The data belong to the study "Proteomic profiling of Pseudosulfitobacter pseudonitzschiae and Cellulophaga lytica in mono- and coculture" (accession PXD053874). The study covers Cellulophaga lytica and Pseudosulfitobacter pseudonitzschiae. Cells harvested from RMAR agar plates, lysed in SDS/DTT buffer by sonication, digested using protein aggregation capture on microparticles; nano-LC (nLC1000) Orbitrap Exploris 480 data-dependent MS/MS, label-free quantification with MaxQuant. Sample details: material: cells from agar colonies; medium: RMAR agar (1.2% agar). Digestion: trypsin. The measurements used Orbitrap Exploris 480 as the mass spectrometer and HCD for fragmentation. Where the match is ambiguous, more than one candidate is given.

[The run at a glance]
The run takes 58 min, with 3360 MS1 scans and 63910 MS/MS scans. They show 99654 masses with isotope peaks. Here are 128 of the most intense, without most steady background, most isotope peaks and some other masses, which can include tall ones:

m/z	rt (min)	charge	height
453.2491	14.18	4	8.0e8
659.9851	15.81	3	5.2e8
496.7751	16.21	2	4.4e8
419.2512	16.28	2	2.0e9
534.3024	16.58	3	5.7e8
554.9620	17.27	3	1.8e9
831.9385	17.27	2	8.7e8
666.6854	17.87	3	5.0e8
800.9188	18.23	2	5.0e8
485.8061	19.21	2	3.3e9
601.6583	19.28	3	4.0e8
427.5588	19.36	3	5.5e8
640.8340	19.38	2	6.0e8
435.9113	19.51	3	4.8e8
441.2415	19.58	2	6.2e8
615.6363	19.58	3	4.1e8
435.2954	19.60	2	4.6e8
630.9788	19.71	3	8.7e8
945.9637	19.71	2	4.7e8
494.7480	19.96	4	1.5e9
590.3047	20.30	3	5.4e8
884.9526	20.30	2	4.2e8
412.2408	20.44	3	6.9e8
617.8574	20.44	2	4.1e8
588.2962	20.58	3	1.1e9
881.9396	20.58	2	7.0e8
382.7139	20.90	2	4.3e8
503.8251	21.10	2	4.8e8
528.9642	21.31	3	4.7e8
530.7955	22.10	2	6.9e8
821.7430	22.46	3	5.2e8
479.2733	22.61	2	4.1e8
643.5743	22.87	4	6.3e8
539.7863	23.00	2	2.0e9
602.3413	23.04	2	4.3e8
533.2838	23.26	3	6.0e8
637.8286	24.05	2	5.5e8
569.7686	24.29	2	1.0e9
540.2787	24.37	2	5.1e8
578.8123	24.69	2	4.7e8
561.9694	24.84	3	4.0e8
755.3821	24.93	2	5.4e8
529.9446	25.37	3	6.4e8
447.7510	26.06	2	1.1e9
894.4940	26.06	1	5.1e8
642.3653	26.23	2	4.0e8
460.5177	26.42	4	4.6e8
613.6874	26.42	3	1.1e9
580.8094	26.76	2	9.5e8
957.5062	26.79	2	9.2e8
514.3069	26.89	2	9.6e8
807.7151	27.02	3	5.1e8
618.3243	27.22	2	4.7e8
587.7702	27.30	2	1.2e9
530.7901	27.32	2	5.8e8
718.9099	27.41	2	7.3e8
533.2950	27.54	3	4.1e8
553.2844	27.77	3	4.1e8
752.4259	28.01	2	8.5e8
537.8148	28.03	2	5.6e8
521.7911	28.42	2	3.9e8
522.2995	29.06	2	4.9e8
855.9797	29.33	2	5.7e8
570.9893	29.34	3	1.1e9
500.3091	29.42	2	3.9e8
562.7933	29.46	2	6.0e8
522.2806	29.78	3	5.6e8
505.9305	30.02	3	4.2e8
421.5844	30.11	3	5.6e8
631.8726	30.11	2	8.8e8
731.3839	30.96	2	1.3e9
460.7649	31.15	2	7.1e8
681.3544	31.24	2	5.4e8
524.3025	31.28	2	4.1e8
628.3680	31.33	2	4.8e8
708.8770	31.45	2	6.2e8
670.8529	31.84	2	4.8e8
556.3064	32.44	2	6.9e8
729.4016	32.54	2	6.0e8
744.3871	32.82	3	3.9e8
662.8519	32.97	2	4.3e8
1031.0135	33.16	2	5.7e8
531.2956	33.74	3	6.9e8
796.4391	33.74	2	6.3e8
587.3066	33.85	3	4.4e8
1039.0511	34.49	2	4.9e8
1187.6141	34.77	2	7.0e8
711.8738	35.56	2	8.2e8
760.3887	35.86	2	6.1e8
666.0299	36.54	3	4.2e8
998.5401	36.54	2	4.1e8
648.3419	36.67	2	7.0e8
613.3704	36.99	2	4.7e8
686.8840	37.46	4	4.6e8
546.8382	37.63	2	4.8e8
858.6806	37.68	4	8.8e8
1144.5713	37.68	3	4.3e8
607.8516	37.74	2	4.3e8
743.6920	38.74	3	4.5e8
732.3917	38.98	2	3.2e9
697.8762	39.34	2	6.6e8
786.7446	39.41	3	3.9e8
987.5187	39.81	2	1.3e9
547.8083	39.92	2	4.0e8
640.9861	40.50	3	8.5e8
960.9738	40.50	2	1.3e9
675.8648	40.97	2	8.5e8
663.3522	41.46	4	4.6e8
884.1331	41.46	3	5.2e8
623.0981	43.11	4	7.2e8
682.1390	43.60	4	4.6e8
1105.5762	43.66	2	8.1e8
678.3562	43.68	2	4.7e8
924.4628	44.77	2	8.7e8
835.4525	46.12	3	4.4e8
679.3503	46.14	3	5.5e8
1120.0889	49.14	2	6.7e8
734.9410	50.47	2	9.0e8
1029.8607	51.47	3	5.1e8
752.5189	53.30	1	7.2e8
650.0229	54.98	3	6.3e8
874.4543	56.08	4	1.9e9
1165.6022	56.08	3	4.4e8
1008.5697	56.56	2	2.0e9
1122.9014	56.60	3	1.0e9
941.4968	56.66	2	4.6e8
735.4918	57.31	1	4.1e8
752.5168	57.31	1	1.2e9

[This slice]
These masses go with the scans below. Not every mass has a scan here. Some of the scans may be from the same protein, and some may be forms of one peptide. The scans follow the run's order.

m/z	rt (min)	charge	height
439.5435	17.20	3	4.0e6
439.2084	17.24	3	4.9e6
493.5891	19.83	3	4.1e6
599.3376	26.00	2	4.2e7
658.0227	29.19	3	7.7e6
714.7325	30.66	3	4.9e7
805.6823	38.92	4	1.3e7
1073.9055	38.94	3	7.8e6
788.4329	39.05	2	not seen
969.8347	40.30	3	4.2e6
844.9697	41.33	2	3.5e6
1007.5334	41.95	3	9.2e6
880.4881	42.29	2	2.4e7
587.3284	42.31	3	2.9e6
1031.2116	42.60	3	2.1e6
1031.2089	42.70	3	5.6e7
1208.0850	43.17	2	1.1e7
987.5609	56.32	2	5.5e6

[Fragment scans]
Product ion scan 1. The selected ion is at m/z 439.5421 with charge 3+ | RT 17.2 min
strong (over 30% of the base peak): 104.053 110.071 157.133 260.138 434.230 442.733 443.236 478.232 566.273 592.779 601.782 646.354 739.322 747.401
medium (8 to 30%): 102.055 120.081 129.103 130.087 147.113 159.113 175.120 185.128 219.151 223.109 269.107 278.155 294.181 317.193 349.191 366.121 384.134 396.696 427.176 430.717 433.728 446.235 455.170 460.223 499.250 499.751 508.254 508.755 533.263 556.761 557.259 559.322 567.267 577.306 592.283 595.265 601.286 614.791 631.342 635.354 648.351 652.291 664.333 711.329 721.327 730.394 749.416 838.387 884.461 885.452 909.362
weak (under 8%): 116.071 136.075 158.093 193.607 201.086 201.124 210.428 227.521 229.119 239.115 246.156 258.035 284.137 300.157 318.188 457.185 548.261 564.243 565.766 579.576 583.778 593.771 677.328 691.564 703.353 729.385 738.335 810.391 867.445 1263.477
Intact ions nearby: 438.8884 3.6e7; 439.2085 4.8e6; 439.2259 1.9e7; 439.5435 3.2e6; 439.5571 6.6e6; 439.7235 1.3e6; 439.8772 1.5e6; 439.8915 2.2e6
Ranking:
  SYRGMGSVEAMK isolated at M+1 0.90
Protein: Inosine-5'-monophosphate dehydrogenase (guaB, F0RFY9)
Explained peaks: immonium E (102.055), immonium M (104.053), y1-H2O (129.103), y1-NH3 (130.087), immonium Y (136.075), y1 (147.113), a2 (223.109), y2 (278.155), y3 (349.191), y4-H2O (460.223), y4 (478.232), y10++ (533.263), a5 (567.267), y5 (577.306), b5 (595.265), y11++ (614.791), b6 (652.291), y6 (664.333), y7-H2O (703.353), a7 (711.329), b7 (739.322), a8 (810.391), b8 (838.387)

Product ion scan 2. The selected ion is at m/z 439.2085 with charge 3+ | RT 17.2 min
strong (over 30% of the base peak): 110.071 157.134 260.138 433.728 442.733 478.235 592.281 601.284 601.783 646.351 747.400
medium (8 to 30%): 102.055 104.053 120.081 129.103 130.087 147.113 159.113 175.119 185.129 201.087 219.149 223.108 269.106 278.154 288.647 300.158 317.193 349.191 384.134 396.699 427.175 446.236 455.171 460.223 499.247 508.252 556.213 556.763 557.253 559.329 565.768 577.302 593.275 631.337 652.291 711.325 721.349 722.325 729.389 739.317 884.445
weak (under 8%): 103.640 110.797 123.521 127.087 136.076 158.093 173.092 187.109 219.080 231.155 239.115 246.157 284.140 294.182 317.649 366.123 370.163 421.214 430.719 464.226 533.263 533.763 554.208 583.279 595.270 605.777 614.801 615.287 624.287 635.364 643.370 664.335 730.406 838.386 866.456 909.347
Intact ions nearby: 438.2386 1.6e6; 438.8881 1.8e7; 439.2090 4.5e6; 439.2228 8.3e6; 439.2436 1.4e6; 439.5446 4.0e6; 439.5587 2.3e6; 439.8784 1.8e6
Ranking:
  SYRGMGSVEAMK 0.99
Protein: Inosine-5'-monophosphate dehydrogenase (guaB, F0RFY9)
Explained peaks: immonium E (102.055), immonium M (104.053), y1-H2O (129.103), y1-NH3 (130.087), immonium Y (136.076), y1 (147.113), a2 (223.108), y2 (278.154), y3 (349.191), b7++ (370.163), y4-H2O (460.223), b4 (464.226), y4 (478.235), y10++ (533.263), y10++ M+1 (533.763), y5 (577.302), b5 (595.270), y11++ (614.801), b6 (652.291), y6 (664.335), a7 (711.325), y7 (721.349), b7 (739.317), b8 (838.386)
Likely also present: LADMHTSIEAAR (3+, m/z 438.89): y1 (175.119), b2 (185.129), y2 (246.157), b3 (300.158), y3 (317.193), y4 (446.236), y6 (646.351), y7 (747.400)

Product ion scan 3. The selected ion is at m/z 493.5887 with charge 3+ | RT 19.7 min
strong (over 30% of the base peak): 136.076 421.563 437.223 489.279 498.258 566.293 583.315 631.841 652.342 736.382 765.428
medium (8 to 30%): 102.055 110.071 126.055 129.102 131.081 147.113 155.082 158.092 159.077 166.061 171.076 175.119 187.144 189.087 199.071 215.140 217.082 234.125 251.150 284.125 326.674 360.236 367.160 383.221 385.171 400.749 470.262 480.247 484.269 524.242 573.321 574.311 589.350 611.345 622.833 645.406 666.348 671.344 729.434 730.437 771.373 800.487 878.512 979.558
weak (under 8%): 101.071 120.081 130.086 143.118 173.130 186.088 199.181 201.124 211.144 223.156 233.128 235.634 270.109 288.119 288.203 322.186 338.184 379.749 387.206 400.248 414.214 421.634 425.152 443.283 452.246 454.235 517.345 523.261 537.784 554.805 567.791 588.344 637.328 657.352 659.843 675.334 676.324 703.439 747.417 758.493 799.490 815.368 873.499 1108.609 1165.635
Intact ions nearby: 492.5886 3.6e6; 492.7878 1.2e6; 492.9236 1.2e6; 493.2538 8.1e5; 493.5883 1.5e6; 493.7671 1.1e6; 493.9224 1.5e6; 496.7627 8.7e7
Ranking:
  ESPGETIIYEGRK 0.99
Protein: Inosine-5'-monophosphate dehydrogenase (guaB, F0RFY9)
Explained peaks: a1 (102.055), y1-H2O (129.102), y1-NH3 (130.086), immonium Y (136.076), y1 (147.113), a2 (189.087), b2-H2O (199.071), b2 (217.082), internal GET-H2O (270.109), internal PGE (284.125), internal GET (288.119), y5++ (326.674), y3 (360.236), y6++ (383.221), internal PGET (385.171), y11+++ (421.563), y4 (489.279), internal PGETI (498.258), y9++ (554.805), y10-H2O++ (574.311), y10++ (583.315), internal PGETII (611.345), y11-H2O++ (622.833), y11++ (631.841), y5 (652.342), y12-H2O++ (666.348), y6-H2O (747.417), y6 (765.428), y7 (878.512), y8 (979.558), y9 (1108.609)

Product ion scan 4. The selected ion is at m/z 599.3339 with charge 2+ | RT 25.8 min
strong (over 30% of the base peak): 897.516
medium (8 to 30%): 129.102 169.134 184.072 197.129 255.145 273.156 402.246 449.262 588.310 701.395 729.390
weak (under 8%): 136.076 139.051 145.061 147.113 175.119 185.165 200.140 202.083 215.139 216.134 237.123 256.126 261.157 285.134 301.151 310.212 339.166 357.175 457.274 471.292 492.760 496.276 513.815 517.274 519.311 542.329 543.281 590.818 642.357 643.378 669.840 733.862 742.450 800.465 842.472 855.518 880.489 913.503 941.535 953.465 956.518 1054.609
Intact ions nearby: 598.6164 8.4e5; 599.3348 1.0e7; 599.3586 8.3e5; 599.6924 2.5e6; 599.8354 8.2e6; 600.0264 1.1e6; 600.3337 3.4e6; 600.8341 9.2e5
Ranking:
  GSGVPVIADGGIR 0.99
Protein: Inosine-5'-monophosphate dehydrogenase (guaB, F0RFY9)
Explained peaks: b2 (145.061), internal VP-CO (169.134), y1 (175.119), b3-H2O (184.072), internal VP (197.129), b3 (202.083), a4 (273.156), b4 (301.151), internal PVI (310.212), internal IADG (357.175), y4 (402.246), y9++ (449.262), internal PVIAD (496.276), y5 (517.274), y6 (588.310), parent-NH3++ (590.818), y7 (701.395), y8 (800.465), y9-NH3 (880.489), y9 (897.516)

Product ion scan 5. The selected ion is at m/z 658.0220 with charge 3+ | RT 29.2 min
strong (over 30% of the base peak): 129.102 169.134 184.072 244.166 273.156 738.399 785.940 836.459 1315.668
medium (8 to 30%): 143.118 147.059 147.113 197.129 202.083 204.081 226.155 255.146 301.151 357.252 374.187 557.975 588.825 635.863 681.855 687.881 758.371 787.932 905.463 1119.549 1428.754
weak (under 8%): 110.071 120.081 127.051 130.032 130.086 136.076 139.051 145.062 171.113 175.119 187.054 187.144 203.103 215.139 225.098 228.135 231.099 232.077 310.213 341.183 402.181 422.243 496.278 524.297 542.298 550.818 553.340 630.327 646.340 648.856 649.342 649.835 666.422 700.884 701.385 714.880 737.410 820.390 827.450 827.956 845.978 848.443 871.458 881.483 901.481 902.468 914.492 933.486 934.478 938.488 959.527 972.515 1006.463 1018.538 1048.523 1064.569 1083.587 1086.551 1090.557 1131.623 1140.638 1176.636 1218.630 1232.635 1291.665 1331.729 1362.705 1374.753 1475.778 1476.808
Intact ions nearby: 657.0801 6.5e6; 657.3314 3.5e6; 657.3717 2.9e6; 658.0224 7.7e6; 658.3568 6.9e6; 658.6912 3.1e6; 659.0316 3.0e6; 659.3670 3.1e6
Relative to scan 4, the neutral mass is about 774.39 Da heavier. Shared peaks include that scan's b2, b3 and b4. Shifted by that mass, divided by the ion's charge: that scan's y4 to 1176.636 (y11 here), y5 to 1291.665 (y12 here), y6 to 1362.705 (y13 here), y7 to 1475.778 (y14 here), y9++ to 836.459 (y16++ here).
Ranking:
  GSGVPVIADGGIRYTGDIPK 0.99
Protein: Inosine-5'-monophosphate dehydrogenase (guaB, F0RFY9)
Explained peaks: b2-H2O (127.051), y1-H2O (129.102), y1-NH3 (130.086), immonium Y (136.076), b2 (145.062), y1 (147.113), b3-H2O (184.072), b3 (202.083), y2-H2O (226.155), internal GGI (228.135), y2 (244.166), a4 (273.156), b4 (301.151), internal PVI (310.213), internal SGVP (341.183), y3 (357.252), internal PVIAD (496.278), y11++ (588.825), y12++ (646.340), y13++ (681.855), y14++ (738.399), y15++ (787.932), y16-H2O++ (827.450), y16-H2O++ M+1 (827.956), y16++ (836.459), y11 (1176.636), y12 (1291.665), y13 (1362.705), y14 (1475.778)

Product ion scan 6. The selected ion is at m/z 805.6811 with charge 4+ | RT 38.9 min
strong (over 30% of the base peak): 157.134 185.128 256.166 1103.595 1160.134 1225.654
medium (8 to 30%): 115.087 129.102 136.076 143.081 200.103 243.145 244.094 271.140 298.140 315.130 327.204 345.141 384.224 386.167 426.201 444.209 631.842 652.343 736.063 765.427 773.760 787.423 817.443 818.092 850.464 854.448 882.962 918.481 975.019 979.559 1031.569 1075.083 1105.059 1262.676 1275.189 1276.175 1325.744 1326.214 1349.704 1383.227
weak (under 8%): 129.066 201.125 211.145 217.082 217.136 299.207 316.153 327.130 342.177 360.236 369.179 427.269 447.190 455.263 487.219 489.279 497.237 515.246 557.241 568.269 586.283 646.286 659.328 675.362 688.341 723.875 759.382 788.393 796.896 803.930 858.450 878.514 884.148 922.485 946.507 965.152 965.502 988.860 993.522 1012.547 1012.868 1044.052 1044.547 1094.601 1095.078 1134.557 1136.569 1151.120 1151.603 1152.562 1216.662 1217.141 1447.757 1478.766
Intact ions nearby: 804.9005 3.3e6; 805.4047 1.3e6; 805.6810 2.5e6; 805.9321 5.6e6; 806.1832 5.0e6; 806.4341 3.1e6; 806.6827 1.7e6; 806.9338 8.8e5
Relative to scan 3, the neutral mass is about 1740.95 Da heavier. Shared peaks include scan 3's y3, y4, y5, y6, y7, y8 and y11++.
Ranking:
  AIAAGADTVMLGSLLAGTKESPGETIIYEGRK 0.99
Protein: Inosine-5'-monophosphate dehydrogenase (guaB, F0RFY9)
Explained peaks: internal AA-CO (115.087), internal AG (129.066), y1-H2O (129.102), immonium Y (136.076), internal AA (143.081), a2 (157.134), b2 (185.128), internal AAG (200.103), internal TV (201.125), internal DT (217.082), internal GAD (244.094), b3 (256.166), internal AAGA (271.140), internal DTV-H2O (298.140), a4 (299.207), internal AGAD (315.130), internal DTV (316.153), b4 (327.204), internal GADT (345.141), y3 (360.236), b5 (384.224), a6 (427.269), internal DTVM (447.190), b6 (455.263), y4 (489.279), y11++ (631.842), y5 (652.343), y12++ (675.362), y21+++ (736.063), y6 (765.427), y22+++ (773.760), y14++ (803.930), y23+++ (817.443), y24+++ (850.464), y15++ (854.448), y7 (878.514), y16++ (882.962), y25+++ (884.148), y17++ (918.481), y26+++ (922.485), y18++ (975.019), y8 (979.559), y29+++ (988.860), y19++ (1031.569), y20++ (1075.083), y21-NH3++ (1095.078), y21++ (1103.595), y22-H2O++ (1151.120), y22++ (1160.134), y23-H2O++ (1216.662), y23-NH3++ (1217.141), y23++ (1225.654), y11 (1262.676), y24++ (1275.189), b27-NH3++ (1276.175), y12 (1349.704), y26++ (1383.227), y13 (1478.766)

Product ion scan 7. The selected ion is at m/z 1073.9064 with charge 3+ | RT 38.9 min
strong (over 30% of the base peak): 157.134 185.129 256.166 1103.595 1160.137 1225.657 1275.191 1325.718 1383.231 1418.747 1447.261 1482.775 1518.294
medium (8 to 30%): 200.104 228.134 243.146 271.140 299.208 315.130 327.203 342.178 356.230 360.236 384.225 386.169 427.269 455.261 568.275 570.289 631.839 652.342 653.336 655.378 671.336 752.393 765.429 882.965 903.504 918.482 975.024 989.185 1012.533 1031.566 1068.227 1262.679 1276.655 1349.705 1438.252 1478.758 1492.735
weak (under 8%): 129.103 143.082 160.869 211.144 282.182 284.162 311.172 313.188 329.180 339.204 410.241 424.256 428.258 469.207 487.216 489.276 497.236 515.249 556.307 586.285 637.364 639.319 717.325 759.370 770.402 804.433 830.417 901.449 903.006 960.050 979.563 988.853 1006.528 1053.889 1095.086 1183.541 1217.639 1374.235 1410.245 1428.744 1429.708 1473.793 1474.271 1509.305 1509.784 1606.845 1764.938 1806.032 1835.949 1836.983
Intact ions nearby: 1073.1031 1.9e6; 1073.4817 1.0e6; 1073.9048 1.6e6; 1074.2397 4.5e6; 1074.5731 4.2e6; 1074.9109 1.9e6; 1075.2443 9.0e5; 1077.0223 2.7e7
Same neutral mass as scan 6, at another charge and at about the same time. Recurring here: that scan's y18++, y19++, y21++, y22++, y23++, y24++, y26++ and y29+++.
Ranking:
  AIAAGADTVMLGSLLAGTKESPGETIIYEGRK 0.99
Protein: Inosine-5'-monophosphate dehydrogenase (guaB, F0RFY9)
Explained peaks: y1-H2O (129.103), internal AA (143.082), a2 (157.134), b2 (185.129), internal AAG (200.104), b3 (256.166), internal AAGA (271.140), a4 (299.208), internal IAAG (313.188), internal AGAD (315.130), b4 (327.203), a5 (356.230), y3 (360.236), b5 (384.225), a6 (427.269), b6 (455.261), y4 (489.276), b7 (570.289), y11++ (631.839), y5 (652.342), b8-H2O (653.336), b8 (671.336), b9-H2O (752.393), y6 (765.429), b9 (770.402), y16++ (882.965), b10 (901.449), y17++ (918.482), y18++ (975.024), y8 (979.563), y29+++ (988.853), y29+++ M+1 (989.185), y30+++ (1012.533), y19++ (1031.566), parent-NH3+++ (1068.227), y21-NH3++ (1095.086), y21++ (1103.595), y22++ (1160.137), y23++ (1225.657), y11 (1262.679), y24++ (1275.191), y25++ (1325.718), y12 (1349.705), y26-H2O++ (1374.235), y26++ (1383.231), y27-NH3++ (1410.245), y27++ (1418.747), y28-H2O++ (1438.252), y28++ (1447.261), y29-NH3++ (1474.271), y13 (1478.758), y29++ (1482.775), y30-H2O++ (1509.305), y30-NH3++ (1509.784), y30++ (1518.294), y14 (1606.845), y16 (1764.938), y17 (1835.949)

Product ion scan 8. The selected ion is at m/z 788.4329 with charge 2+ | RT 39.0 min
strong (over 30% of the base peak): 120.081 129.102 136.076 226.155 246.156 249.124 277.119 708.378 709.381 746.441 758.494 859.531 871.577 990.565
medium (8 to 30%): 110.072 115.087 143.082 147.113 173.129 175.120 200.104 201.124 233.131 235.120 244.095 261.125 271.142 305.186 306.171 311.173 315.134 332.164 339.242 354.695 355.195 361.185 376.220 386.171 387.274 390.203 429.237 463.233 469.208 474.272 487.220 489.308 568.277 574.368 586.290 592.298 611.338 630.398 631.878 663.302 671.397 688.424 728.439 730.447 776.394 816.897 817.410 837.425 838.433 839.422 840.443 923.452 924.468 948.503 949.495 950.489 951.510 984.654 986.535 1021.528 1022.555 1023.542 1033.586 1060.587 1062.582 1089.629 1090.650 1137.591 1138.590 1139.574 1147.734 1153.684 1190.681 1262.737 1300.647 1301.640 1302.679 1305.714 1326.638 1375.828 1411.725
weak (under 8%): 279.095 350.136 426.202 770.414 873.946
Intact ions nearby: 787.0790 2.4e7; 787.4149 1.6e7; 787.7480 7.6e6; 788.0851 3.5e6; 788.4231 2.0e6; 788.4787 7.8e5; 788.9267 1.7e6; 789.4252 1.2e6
Ranking:
  AAGADTVMLGSLLAGTK 0.90
Protein: Inosine-5'-monophosphate dehydrogenase (guaB, F0RFY9)
Explained peaks: a2 (115.087), y1-H2O (129.102), b2 (143.082), y1 (147.113), b3 (200.104), internal GAD (244.095), b4 (271.142), y3 (305.186), internal AGAD (315.134), internal TVM (332.164), y4 (376.220), b5 (386.171), b6-H2O (469.208), b6 (487.220), y5 (489.308), b7-H2O (568.277), b7 (586.290), y7-H2O (671.397), y15-H2O++ (708.378), y8-H2O (728.439), y8 (746.441), y9 (859.531), y10 (990.565), y11 (1089.629), y12 (1190.681), y13 (1305.714), b16-H2O (1411.725)

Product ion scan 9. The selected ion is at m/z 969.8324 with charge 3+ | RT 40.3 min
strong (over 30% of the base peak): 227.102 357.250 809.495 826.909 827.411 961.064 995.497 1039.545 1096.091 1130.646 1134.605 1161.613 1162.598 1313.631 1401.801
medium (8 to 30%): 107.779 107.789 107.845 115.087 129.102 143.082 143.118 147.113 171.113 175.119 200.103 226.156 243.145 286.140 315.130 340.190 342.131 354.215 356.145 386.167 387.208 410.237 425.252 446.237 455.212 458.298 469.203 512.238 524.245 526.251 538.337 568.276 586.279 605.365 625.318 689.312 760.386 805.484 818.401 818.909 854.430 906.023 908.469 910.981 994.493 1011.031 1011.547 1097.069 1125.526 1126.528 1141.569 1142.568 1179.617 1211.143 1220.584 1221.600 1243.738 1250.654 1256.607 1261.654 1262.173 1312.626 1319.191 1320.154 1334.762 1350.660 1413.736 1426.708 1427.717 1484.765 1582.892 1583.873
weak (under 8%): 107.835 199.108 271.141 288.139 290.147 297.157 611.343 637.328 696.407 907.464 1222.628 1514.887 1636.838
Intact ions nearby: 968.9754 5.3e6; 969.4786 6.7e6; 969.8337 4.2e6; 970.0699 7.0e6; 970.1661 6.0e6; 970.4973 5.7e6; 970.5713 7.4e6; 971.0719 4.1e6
Against scan 8, this peptide measures about 1331.62 Da heavier. Recurring here: scan 8's b2, b3, b4, b5 and b7. Moved by the same mass: scan 8's y3 to 1636.838 (y15 here).
Ranking:
  AAGADTVMLGSLLAGTKESPGETIIYEGR 0.98
Protein: Inosine-5'-monophosphate dehydrogenase (guaB, F0RFY9)
Explained peaks: a2 (115.087), b2 (143.082), y1 (175.119), b3 (200.103), a4 (243.145), b4 (271.141), internal AGAD (315.130), b5 (386.167), b6-H2O (469.203), y4 (524.245), b7-H2O (568.276), b7 (586.279), internal PGETII (611.343), y5 (637.328), y15++ (818.909), y16++ (854.430), y17++ (910.981), y19++ (1011.031), y20++ (1039.545), y21++ (1096.091), y22++ (1161.613), y23++ (1211.143), y11 (1221.600), y24++ (1261.654), y25++ (1319.191), y12 (1350.660), y15 (1636.838)

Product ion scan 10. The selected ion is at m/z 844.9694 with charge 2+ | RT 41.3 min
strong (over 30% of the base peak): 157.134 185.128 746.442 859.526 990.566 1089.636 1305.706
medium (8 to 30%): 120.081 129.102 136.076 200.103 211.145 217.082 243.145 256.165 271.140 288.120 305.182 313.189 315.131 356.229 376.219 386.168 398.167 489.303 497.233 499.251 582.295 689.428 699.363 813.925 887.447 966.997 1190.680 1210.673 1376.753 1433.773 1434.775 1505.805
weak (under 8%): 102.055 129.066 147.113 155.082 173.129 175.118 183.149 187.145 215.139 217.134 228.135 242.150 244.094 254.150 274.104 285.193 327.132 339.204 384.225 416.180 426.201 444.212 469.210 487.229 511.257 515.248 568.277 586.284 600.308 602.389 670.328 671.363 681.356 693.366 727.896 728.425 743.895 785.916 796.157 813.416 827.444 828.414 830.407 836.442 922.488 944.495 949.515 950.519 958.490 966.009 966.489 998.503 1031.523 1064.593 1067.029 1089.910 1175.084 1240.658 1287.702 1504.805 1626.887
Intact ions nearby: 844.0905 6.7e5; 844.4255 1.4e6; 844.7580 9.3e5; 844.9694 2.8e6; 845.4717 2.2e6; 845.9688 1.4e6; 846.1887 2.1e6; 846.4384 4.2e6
Against scan 8, the neutral mass is about 113.07 Da heavier. Recurring here: that scan's y4, y5, y8, y9, y10, y11, y12 and y13. Shifted by that mass: that scan's b4 to 384.225 (b5 here), b5 to 499.251 (b6 here), b7 to 699.363 (b8 here).
Ranking:
  IAAGADTVMLGSLLAGTK 0.99
Protein: Inosine-5'-monophosphate dehydrogenase (guaB, F0RFY9)
Explained peaks: internal AG (129.066), y1-H2O (129.102), y1 (147.113), a2 (157.134), b2 (185.128), internal AAG (200.103), internal DT (217.082), internal LAG (242.150), internal GAD (244.094), b3 (256.165), internal AAGA (271.140), a4 (285.193), internal ADT (288.120), y3 (305.182), b4 (313.189), internal AGAD (315.131), a5 (356.229), y4 (376.219), b5 (384.225), y5 (489.303), b6 (499.251), b7-H2O (582.295), y6 (602.389), b8-H2O (681.356), y7 (689.428), b8 (699.363), y8-H2O (728.425), y16-H2O++ (743.895), y8 (746.442), b9 (830.407), y9 (859.526), y10 (990.566), y11 (1089.636), y12 (1190.680), y13-H2O (1287.702), y13 (1305.706), y14 (1376.753), y15 (1433.773), y15 M+1 (1434.775), y16 (1504.805), y16 M+1 (1505.805)

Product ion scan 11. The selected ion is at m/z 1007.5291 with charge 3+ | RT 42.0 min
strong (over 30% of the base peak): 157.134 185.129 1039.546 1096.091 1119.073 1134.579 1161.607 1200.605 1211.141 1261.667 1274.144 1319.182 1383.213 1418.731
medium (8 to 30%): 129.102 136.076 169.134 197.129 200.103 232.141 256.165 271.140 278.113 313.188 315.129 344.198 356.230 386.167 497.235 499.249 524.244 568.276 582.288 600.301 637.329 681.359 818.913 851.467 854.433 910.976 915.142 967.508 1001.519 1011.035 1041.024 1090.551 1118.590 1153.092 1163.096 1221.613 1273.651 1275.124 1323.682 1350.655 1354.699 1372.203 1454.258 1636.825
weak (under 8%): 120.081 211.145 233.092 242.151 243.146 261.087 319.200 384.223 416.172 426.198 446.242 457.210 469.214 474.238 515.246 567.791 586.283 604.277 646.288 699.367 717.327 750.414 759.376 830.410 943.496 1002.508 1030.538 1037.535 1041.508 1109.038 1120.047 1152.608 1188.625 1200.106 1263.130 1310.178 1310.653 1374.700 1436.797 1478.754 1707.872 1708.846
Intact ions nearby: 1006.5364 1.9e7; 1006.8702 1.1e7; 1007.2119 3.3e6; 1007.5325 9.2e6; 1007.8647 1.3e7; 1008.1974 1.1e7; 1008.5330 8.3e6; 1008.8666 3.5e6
Relative to scan 9, the neutral mass is about 113.09 Da heavier. The peaks in common include scan 9's y17++, y19++, y20++, y21++, y22++, y23++, y24++ and y25++. Shifted by that mass: that scan's b2 to 256.165 (b3 here), b3 to 313.188 (b4 here), b4 to 384.223 (b5 here), b5 to 499.249 (b6 here), b7 to 699.367 (b8 here).
Ranking:
  IAAGADTVMLGSLLAGTKESPGETIIYEGR 0.99
Protein: Inosine-5'-monophosphate dehydrogenase (guaB, F0RFY9)
Explained peaks: immonium Y (136.076), a2 (157.134), b2 (185.129), internal AAG (200.103), y2 (232.141), internal LAG (242.151), b3 (256.165), internal AAGA (271.140), b4 (313.188), internal AGAD (315.129), internal VML (344.198), a5 (356.230), b5 (384.223), b6 (499.249), y4 (524.244), y10++ (567.791), b7-H2O (582.288), b7 (600.301), y5 (637.329), b8-H2O (681.359), b8 (699.367), y6 (750.414), y15++ (818.913), b9 (830.410), y7 (851.467), y16++ (854.433), y17++ (910.976), b10 (943.496), y18++ (967.508), parent-H2O+++ (1001.519), y19-NH3++ (1002.508), y19++ (1011.035), y20-H2O++ (1030.538), y9 (1037.535), y20++ (1039.546), y21++ (1096.091), y10 (1134.579), y22-H2O++ (1152.608), y22-NH3++ (1153.092), y22++ (1161.607), y23++ (1211.141), y11 (1221.613), y24++ (1261.667), y25-H2O++ (1310.178), y25-NH3++ (1310.653), y25++ (1319.182), y12 (1350.655), y26++ (1354.699), y27-NH3++ (1374.700), y27++ (1383.213), y28++ (1418.731), y29++ (1454.258), y13 (1478.754), y15 (1636.825), y16 (1707.872)

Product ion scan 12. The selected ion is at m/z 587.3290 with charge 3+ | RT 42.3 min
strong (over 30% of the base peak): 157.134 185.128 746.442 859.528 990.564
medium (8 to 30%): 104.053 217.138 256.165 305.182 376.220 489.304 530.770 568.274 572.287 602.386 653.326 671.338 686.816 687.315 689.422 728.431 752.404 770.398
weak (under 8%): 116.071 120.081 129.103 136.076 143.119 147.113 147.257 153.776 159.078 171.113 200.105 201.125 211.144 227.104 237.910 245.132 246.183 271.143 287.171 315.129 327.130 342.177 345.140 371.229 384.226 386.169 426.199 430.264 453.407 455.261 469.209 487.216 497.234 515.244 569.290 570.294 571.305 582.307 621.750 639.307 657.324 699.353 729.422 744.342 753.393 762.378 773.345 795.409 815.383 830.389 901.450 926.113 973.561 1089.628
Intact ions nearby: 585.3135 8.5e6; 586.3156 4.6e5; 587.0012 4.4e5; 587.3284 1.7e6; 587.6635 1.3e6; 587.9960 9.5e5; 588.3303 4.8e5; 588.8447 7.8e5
Compared with scan 10, this peptide measures about 71.04 Da heavier. Recurring here: that scan's y4, y5, y6, y7, y8, y9, y10 and y11. Moved by the same mass: that scan's b2 to 256.165 (b3 here), b4 to 384.226 (b5 here), b5 to 455.261 (b6 here), b6 to 570.294 (b7 here), b8 to 770.398 (b9 here).
Ranking:
  AIAAGADTVMLGSLLAGTK 0.99
Protein: Inosine-5'-monophosphate dehydrogenase (guaB, F0RFY9)
Explained peaks: immonium M (104.053), y2-NH3++ (116.071), y1-H2O (129.103), internal LG-CO (143.119), y1 (147.113), a2 (157.134), internal GT (159.078), internal LG (171.113), b2 (185.128), internal AAG (200.105), internal TV (201.125), internal ML-CO (217.138), internal ML (245.132), b3 (256.165), internal AAGA (271.143), y3-H2O (287.171), y3 (305.182), internal AGAD (315.129), internal GADT (345.140), internal LGSL (371.229), y4 (376.220), b5 (384.226), y9++ (430.264), b6 (455.261), y5 (489.304), b7 (570.294), y6 (602.386), b8-H2O (653.326), b8 (671.338), y7 (689.422), y8-H2O (728.431), y8-NH3 (729.422), y8 (746.442), b9-H2O (752.404), b9 (770.398), y9 (859.528), b10 (901.450), y10 (990.564), y11 (1089.628)

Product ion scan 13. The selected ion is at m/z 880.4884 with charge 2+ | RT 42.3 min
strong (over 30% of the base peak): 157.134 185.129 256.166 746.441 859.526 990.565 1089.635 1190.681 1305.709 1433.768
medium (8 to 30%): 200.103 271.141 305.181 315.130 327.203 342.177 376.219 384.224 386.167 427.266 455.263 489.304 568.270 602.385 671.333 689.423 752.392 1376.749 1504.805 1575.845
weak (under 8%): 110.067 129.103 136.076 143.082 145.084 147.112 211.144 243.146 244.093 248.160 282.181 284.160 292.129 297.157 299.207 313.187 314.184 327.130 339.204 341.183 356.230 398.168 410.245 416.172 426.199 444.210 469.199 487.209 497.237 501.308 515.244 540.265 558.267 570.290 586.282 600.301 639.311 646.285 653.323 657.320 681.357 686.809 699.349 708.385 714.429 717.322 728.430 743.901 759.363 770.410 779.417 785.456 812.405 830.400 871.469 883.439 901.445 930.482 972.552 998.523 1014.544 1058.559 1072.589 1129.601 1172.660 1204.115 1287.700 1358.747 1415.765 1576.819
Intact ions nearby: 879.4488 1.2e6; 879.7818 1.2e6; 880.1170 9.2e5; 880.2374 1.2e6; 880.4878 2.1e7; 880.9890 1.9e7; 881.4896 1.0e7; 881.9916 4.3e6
Same neutral mass as scan 12, in a different charge state and at about the same time. Shared peaks include that scan's y4, y5, y6, y7, y8, y9, y10 and y11.
Ranking:
  AIAAGADTVMLGSLLAGTK 0.99
Protein: Inosine-5'-monophosphate dehydrogenase (guaB, F0RFY9)
Explained peaks: y1-H2O (129.103), internal AA (143.082), y1 (147.112), a2 (157.134), b2 (185.129), internal AAG (200.103), internal GAD (244.093), y2 (248.160), b3 (256.166), internal AAGA (271.141), a4 (299.207), y3 (305.181), internal IAAG (313.187), internal AGAD (315.130), b4 (327.203), a5 (356.230), y4 (376.219), b5 (384.224), a6 (427.266), b6 (455.263), y5 (489.304), b7 (570.290), y6 (602.385), b8-H2O (653.323), b8 (671.333), y7 (689.423), y15-H2O++ (708.385), y8-H2O (728.430), y16-H2O++ (743.901), y8 (746.441), b9-H2O (752.392), b9 (770.410), y17-H2O++ (779.417), y9 (859.526), b10-H2O (883.439), b10 (901.445), y10-H2O (972.552), y10 (990.565), y11 (1089.635), y12 (1190.681), y13-H2O (1287.700), y13 (1305.709), y14-H2O (1358.747), y14 (1376.749), y15-H2O (1415.765), y15 (1433.768), y16 (1504.805), y17 (1575.845)

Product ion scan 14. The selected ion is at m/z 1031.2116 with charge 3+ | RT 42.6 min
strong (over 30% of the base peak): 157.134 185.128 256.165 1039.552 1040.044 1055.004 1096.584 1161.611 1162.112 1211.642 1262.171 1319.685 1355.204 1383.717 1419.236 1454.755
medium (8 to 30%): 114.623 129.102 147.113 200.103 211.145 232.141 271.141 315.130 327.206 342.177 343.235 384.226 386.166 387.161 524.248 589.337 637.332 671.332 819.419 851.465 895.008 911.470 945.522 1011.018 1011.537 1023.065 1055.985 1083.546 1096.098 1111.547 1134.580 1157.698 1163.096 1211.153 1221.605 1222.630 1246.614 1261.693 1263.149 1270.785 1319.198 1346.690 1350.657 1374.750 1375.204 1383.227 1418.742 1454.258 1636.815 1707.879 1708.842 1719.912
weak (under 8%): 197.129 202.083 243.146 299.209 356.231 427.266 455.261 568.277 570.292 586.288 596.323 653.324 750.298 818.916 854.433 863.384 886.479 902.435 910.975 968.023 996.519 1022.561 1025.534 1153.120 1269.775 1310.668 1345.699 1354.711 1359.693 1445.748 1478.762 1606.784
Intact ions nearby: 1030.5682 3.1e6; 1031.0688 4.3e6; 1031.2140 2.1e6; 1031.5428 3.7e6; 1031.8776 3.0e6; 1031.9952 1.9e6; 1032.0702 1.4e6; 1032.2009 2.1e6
Relative to scan 11, the neutral mass is about 71.05 Da heavier. Shared peaks include scan 11's y21++, y22++, y23++, y25++, y26++, y27++, y28++ and y29++. Shifted by that mass: that scan's b3 to 327.206 (b4 here), b4 to 384.226 (b5 here), b5 to 455.261 (b6 here), b6 to 570.292 (b7 here).
Ranking:
  AIAAGADTVMLGSLLAGTKESPGETIIYEGR 0.99
Protein: Inosine-5'-monophosphate dehydrogenase (guaB, F0RFY9)
Explained peaks: a2 (157.134), b2 (185.128), internal AAG (200.103), y2 (232.141), b3 (256.165), internal AAGA (271.141), a4 (299.209), internal AGAD (315.130), b4 (327.206), a5 (356.231), b5 (384.226), a6 (427.266), b6 (455.261), y4 (524.248), b7 (570.292), y5 (637.332), b8-H2O (653.324), b8 (671.332), y15++ (818.916), y15++ M+1 (819.419), y7 (851.465), y16++ (854.433), y17++ (910.975), y17++ M+1 (911.470), b11-H2O (996.519), y19++ (1011.018), parent-NH3+++ (1025.534), y20++ (1039.552), y21++ (1096.098), y10 (1134.580), y22++ (1161.611), y22++ M+1 (1162.112), b25-NH3++ (1163.096), y23++ (1211.153), y11 (1221.605), y25-NH3++ (1310.668), y25++ (1319.198), y26-H2O++ (1345.699), y12 (1350.657), y26++ (1354.711), y27++ (1383.227), y28++ (1418.742), y29-NH3++ (1445.748), y29++ (1454.258), y13 (1478.762), y15 (1636.815), y16 (1707.879)

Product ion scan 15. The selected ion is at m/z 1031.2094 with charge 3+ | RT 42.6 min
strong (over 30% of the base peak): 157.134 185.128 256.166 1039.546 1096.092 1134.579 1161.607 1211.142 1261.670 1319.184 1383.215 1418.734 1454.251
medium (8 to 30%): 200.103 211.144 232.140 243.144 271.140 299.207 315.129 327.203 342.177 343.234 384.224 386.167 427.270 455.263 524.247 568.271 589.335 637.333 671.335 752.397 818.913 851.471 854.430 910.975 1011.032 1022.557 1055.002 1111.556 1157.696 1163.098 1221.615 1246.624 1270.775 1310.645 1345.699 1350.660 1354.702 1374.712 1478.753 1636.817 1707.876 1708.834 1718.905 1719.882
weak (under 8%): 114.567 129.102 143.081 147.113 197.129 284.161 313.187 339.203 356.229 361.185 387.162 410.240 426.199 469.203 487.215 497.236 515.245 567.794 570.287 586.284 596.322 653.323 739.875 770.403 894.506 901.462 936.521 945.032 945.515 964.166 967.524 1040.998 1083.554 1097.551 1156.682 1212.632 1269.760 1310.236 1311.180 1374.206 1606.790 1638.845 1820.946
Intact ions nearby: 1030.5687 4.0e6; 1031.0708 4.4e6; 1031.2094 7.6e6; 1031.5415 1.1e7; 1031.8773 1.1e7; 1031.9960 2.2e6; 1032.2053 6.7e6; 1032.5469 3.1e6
Same precursor as scan 14 and at about the same time. Shared peaks include that scan's y21++, y22++, y23++, y25++, y26++, y27++, y28++ and y29++.
Ranking:
  AIAAGADTVMLGSLLAGTKESPGETIIYEGR 0.99
Protein: Inosine-5'-monophosphate dehydrogenase (guaB, F0RFY9)
Explained peaks: internal AA (143.081), a2 (157.134), b2 (185.128), internal AAG (200.103), y2 (232.140), b3 (256.166), internal AAGA (271.140), a4 (299.207), internal IAAG (313.187), internal AGAD (315.129), b4 (327.203), a5 (356.229), y3 (361.185), b5 (384.224), a6 (427.270), b6 (455.263), y4 (524.247), y10++ (567.794), b7 (570.287), y5 (637.333), b8-H2O (653.323), b8 (671.335), y13++ (739.875), b9-H2O (752.397), b9 (770.403), y15++ (818.913), y7 (851.471), y16++ (854.430), b10 (901.462), y17++ (910.975), y18++ (967.524), y19++ (1011.032), y20++ (1039.546), y21++ (1096.092), y10 (1134.579), y22++ (1161.607), b25-NH3++ (1163.098), y23++ (1211.142), y11 (1221.615), y24++ (1261.670), y25-NH3++ (1310.645), y25++ (1319.184), y26-H2O++ (1345.699), y12 (1350.660), y26++ (1354.702), y27-H2O++ (1374.206), y27-NH3++ (1374.712), y27++ (1383.215), y28++ (1418.734), y29++ (1454.251), y13 (1478.753), y15 (1636.817), y16 (1707.876), y17 (1820.946)

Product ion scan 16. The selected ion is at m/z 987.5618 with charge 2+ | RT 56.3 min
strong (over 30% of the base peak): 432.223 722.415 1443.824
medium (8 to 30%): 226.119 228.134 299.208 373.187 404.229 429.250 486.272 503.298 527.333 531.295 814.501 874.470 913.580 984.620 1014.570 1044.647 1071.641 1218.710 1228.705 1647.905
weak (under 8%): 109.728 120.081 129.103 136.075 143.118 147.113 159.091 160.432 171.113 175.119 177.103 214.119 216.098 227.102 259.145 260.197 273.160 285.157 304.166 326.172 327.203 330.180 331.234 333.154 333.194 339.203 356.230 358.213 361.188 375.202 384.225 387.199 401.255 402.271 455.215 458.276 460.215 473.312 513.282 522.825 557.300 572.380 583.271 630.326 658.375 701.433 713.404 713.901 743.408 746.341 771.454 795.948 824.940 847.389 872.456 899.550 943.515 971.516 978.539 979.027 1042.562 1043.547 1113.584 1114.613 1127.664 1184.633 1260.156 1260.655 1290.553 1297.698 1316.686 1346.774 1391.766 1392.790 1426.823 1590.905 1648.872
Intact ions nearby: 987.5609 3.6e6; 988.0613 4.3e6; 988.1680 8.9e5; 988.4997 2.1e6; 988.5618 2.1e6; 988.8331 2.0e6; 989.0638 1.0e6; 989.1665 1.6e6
Ranking:
  VAGVGFPQFSAVLEVAAAIK 0.99
Protein: Inosine-5'-monophosphate dehydrogenase (guaB, F0RFY9)
Explained peaks: immonium F (120.081), y1-H2O (129.103), a2 (143.118), y1 (147.113), b2 (171.113), internal GVG (214.119), internal PQ (226.119), b3 (228.134), y2 (260.197), internal AGVG (285.157), a4 (299.208), internal VGF (304.166), b4 (327.203), y3 (331.234), a5 (356.230), internal GVGF (361.188), internal FPQ (373.187), b5 (384.225), y4 (402.271), y5 (473.312), a6 (503.298), b6-H2O (513.282), b6 (531.295), y6 (572.380), internal PQFSAV (630.326), y14-H2O++ (713.404), y14-NH3++ (713.901), y14++ (722.415), y15++ (795.948), y8 (814.501), y9 (913.580), y10 (984.620), y11 (1071.641), y12 (1218.710), y13 (1346.774), y14 (1443.824), y15 (1590.905), y16 (1647.905)

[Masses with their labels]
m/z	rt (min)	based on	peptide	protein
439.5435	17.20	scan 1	SYRGMGSVEAMK isolated at M+1	guaB
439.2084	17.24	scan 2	SYRGMGSVEAMK	guaB
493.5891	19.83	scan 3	ESPGETIIYEGRK	guaB
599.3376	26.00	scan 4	GSGVPVIADGGIR	guaB
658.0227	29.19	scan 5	GSGVPVIADGGIRYTGDIPK	guaB
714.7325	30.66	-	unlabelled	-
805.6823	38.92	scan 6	AIAAGADTVMLGSLLAGTKESPGETIIYEGRK	guaB
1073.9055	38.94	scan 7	AIAAGADTVMLGSLLAGTKESPGETIIYEGRK	guaB
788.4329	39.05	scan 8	AAGADTVMLGSLLAGTK	guaB
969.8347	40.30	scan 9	AAGADTVMLGSLLAGTKESPGETIIYEGR	guaB
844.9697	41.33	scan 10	IAAGADTVMLGSLLAGTK	guaB
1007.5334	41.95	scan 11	IAAGADTVMLGSLLAGTKESPGETIIYEGR	guaB
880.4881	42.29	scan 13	AIAAGADTVMLGSLLAGTK	guaB
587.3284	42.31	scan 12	AIAAGADTVMLGSLLAGTK	guaB
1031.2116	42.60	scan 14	AIAAGADTVMLGSLLAGTKESPGETIIYEGR	guaB
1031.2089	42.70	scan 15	AIAAGADTVMLGSLLAGTKESPGETIIYEGR	guaB
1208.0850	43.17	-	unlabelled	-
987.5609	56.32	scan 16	VAGVGFPQFSAVLEVAAAIK	guaB

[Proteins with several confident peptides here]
- Scans 1, 2, 3, 4, 5, 6, 7, 8, 9, 10, 11, 12, 13, 14, 15 and 16: 12 peptides of Inosine-5'-monophosphate dehydrogenase (guaB, F0RFY9). These scans cover residues 313-384 and 387-398 of its 490 residues.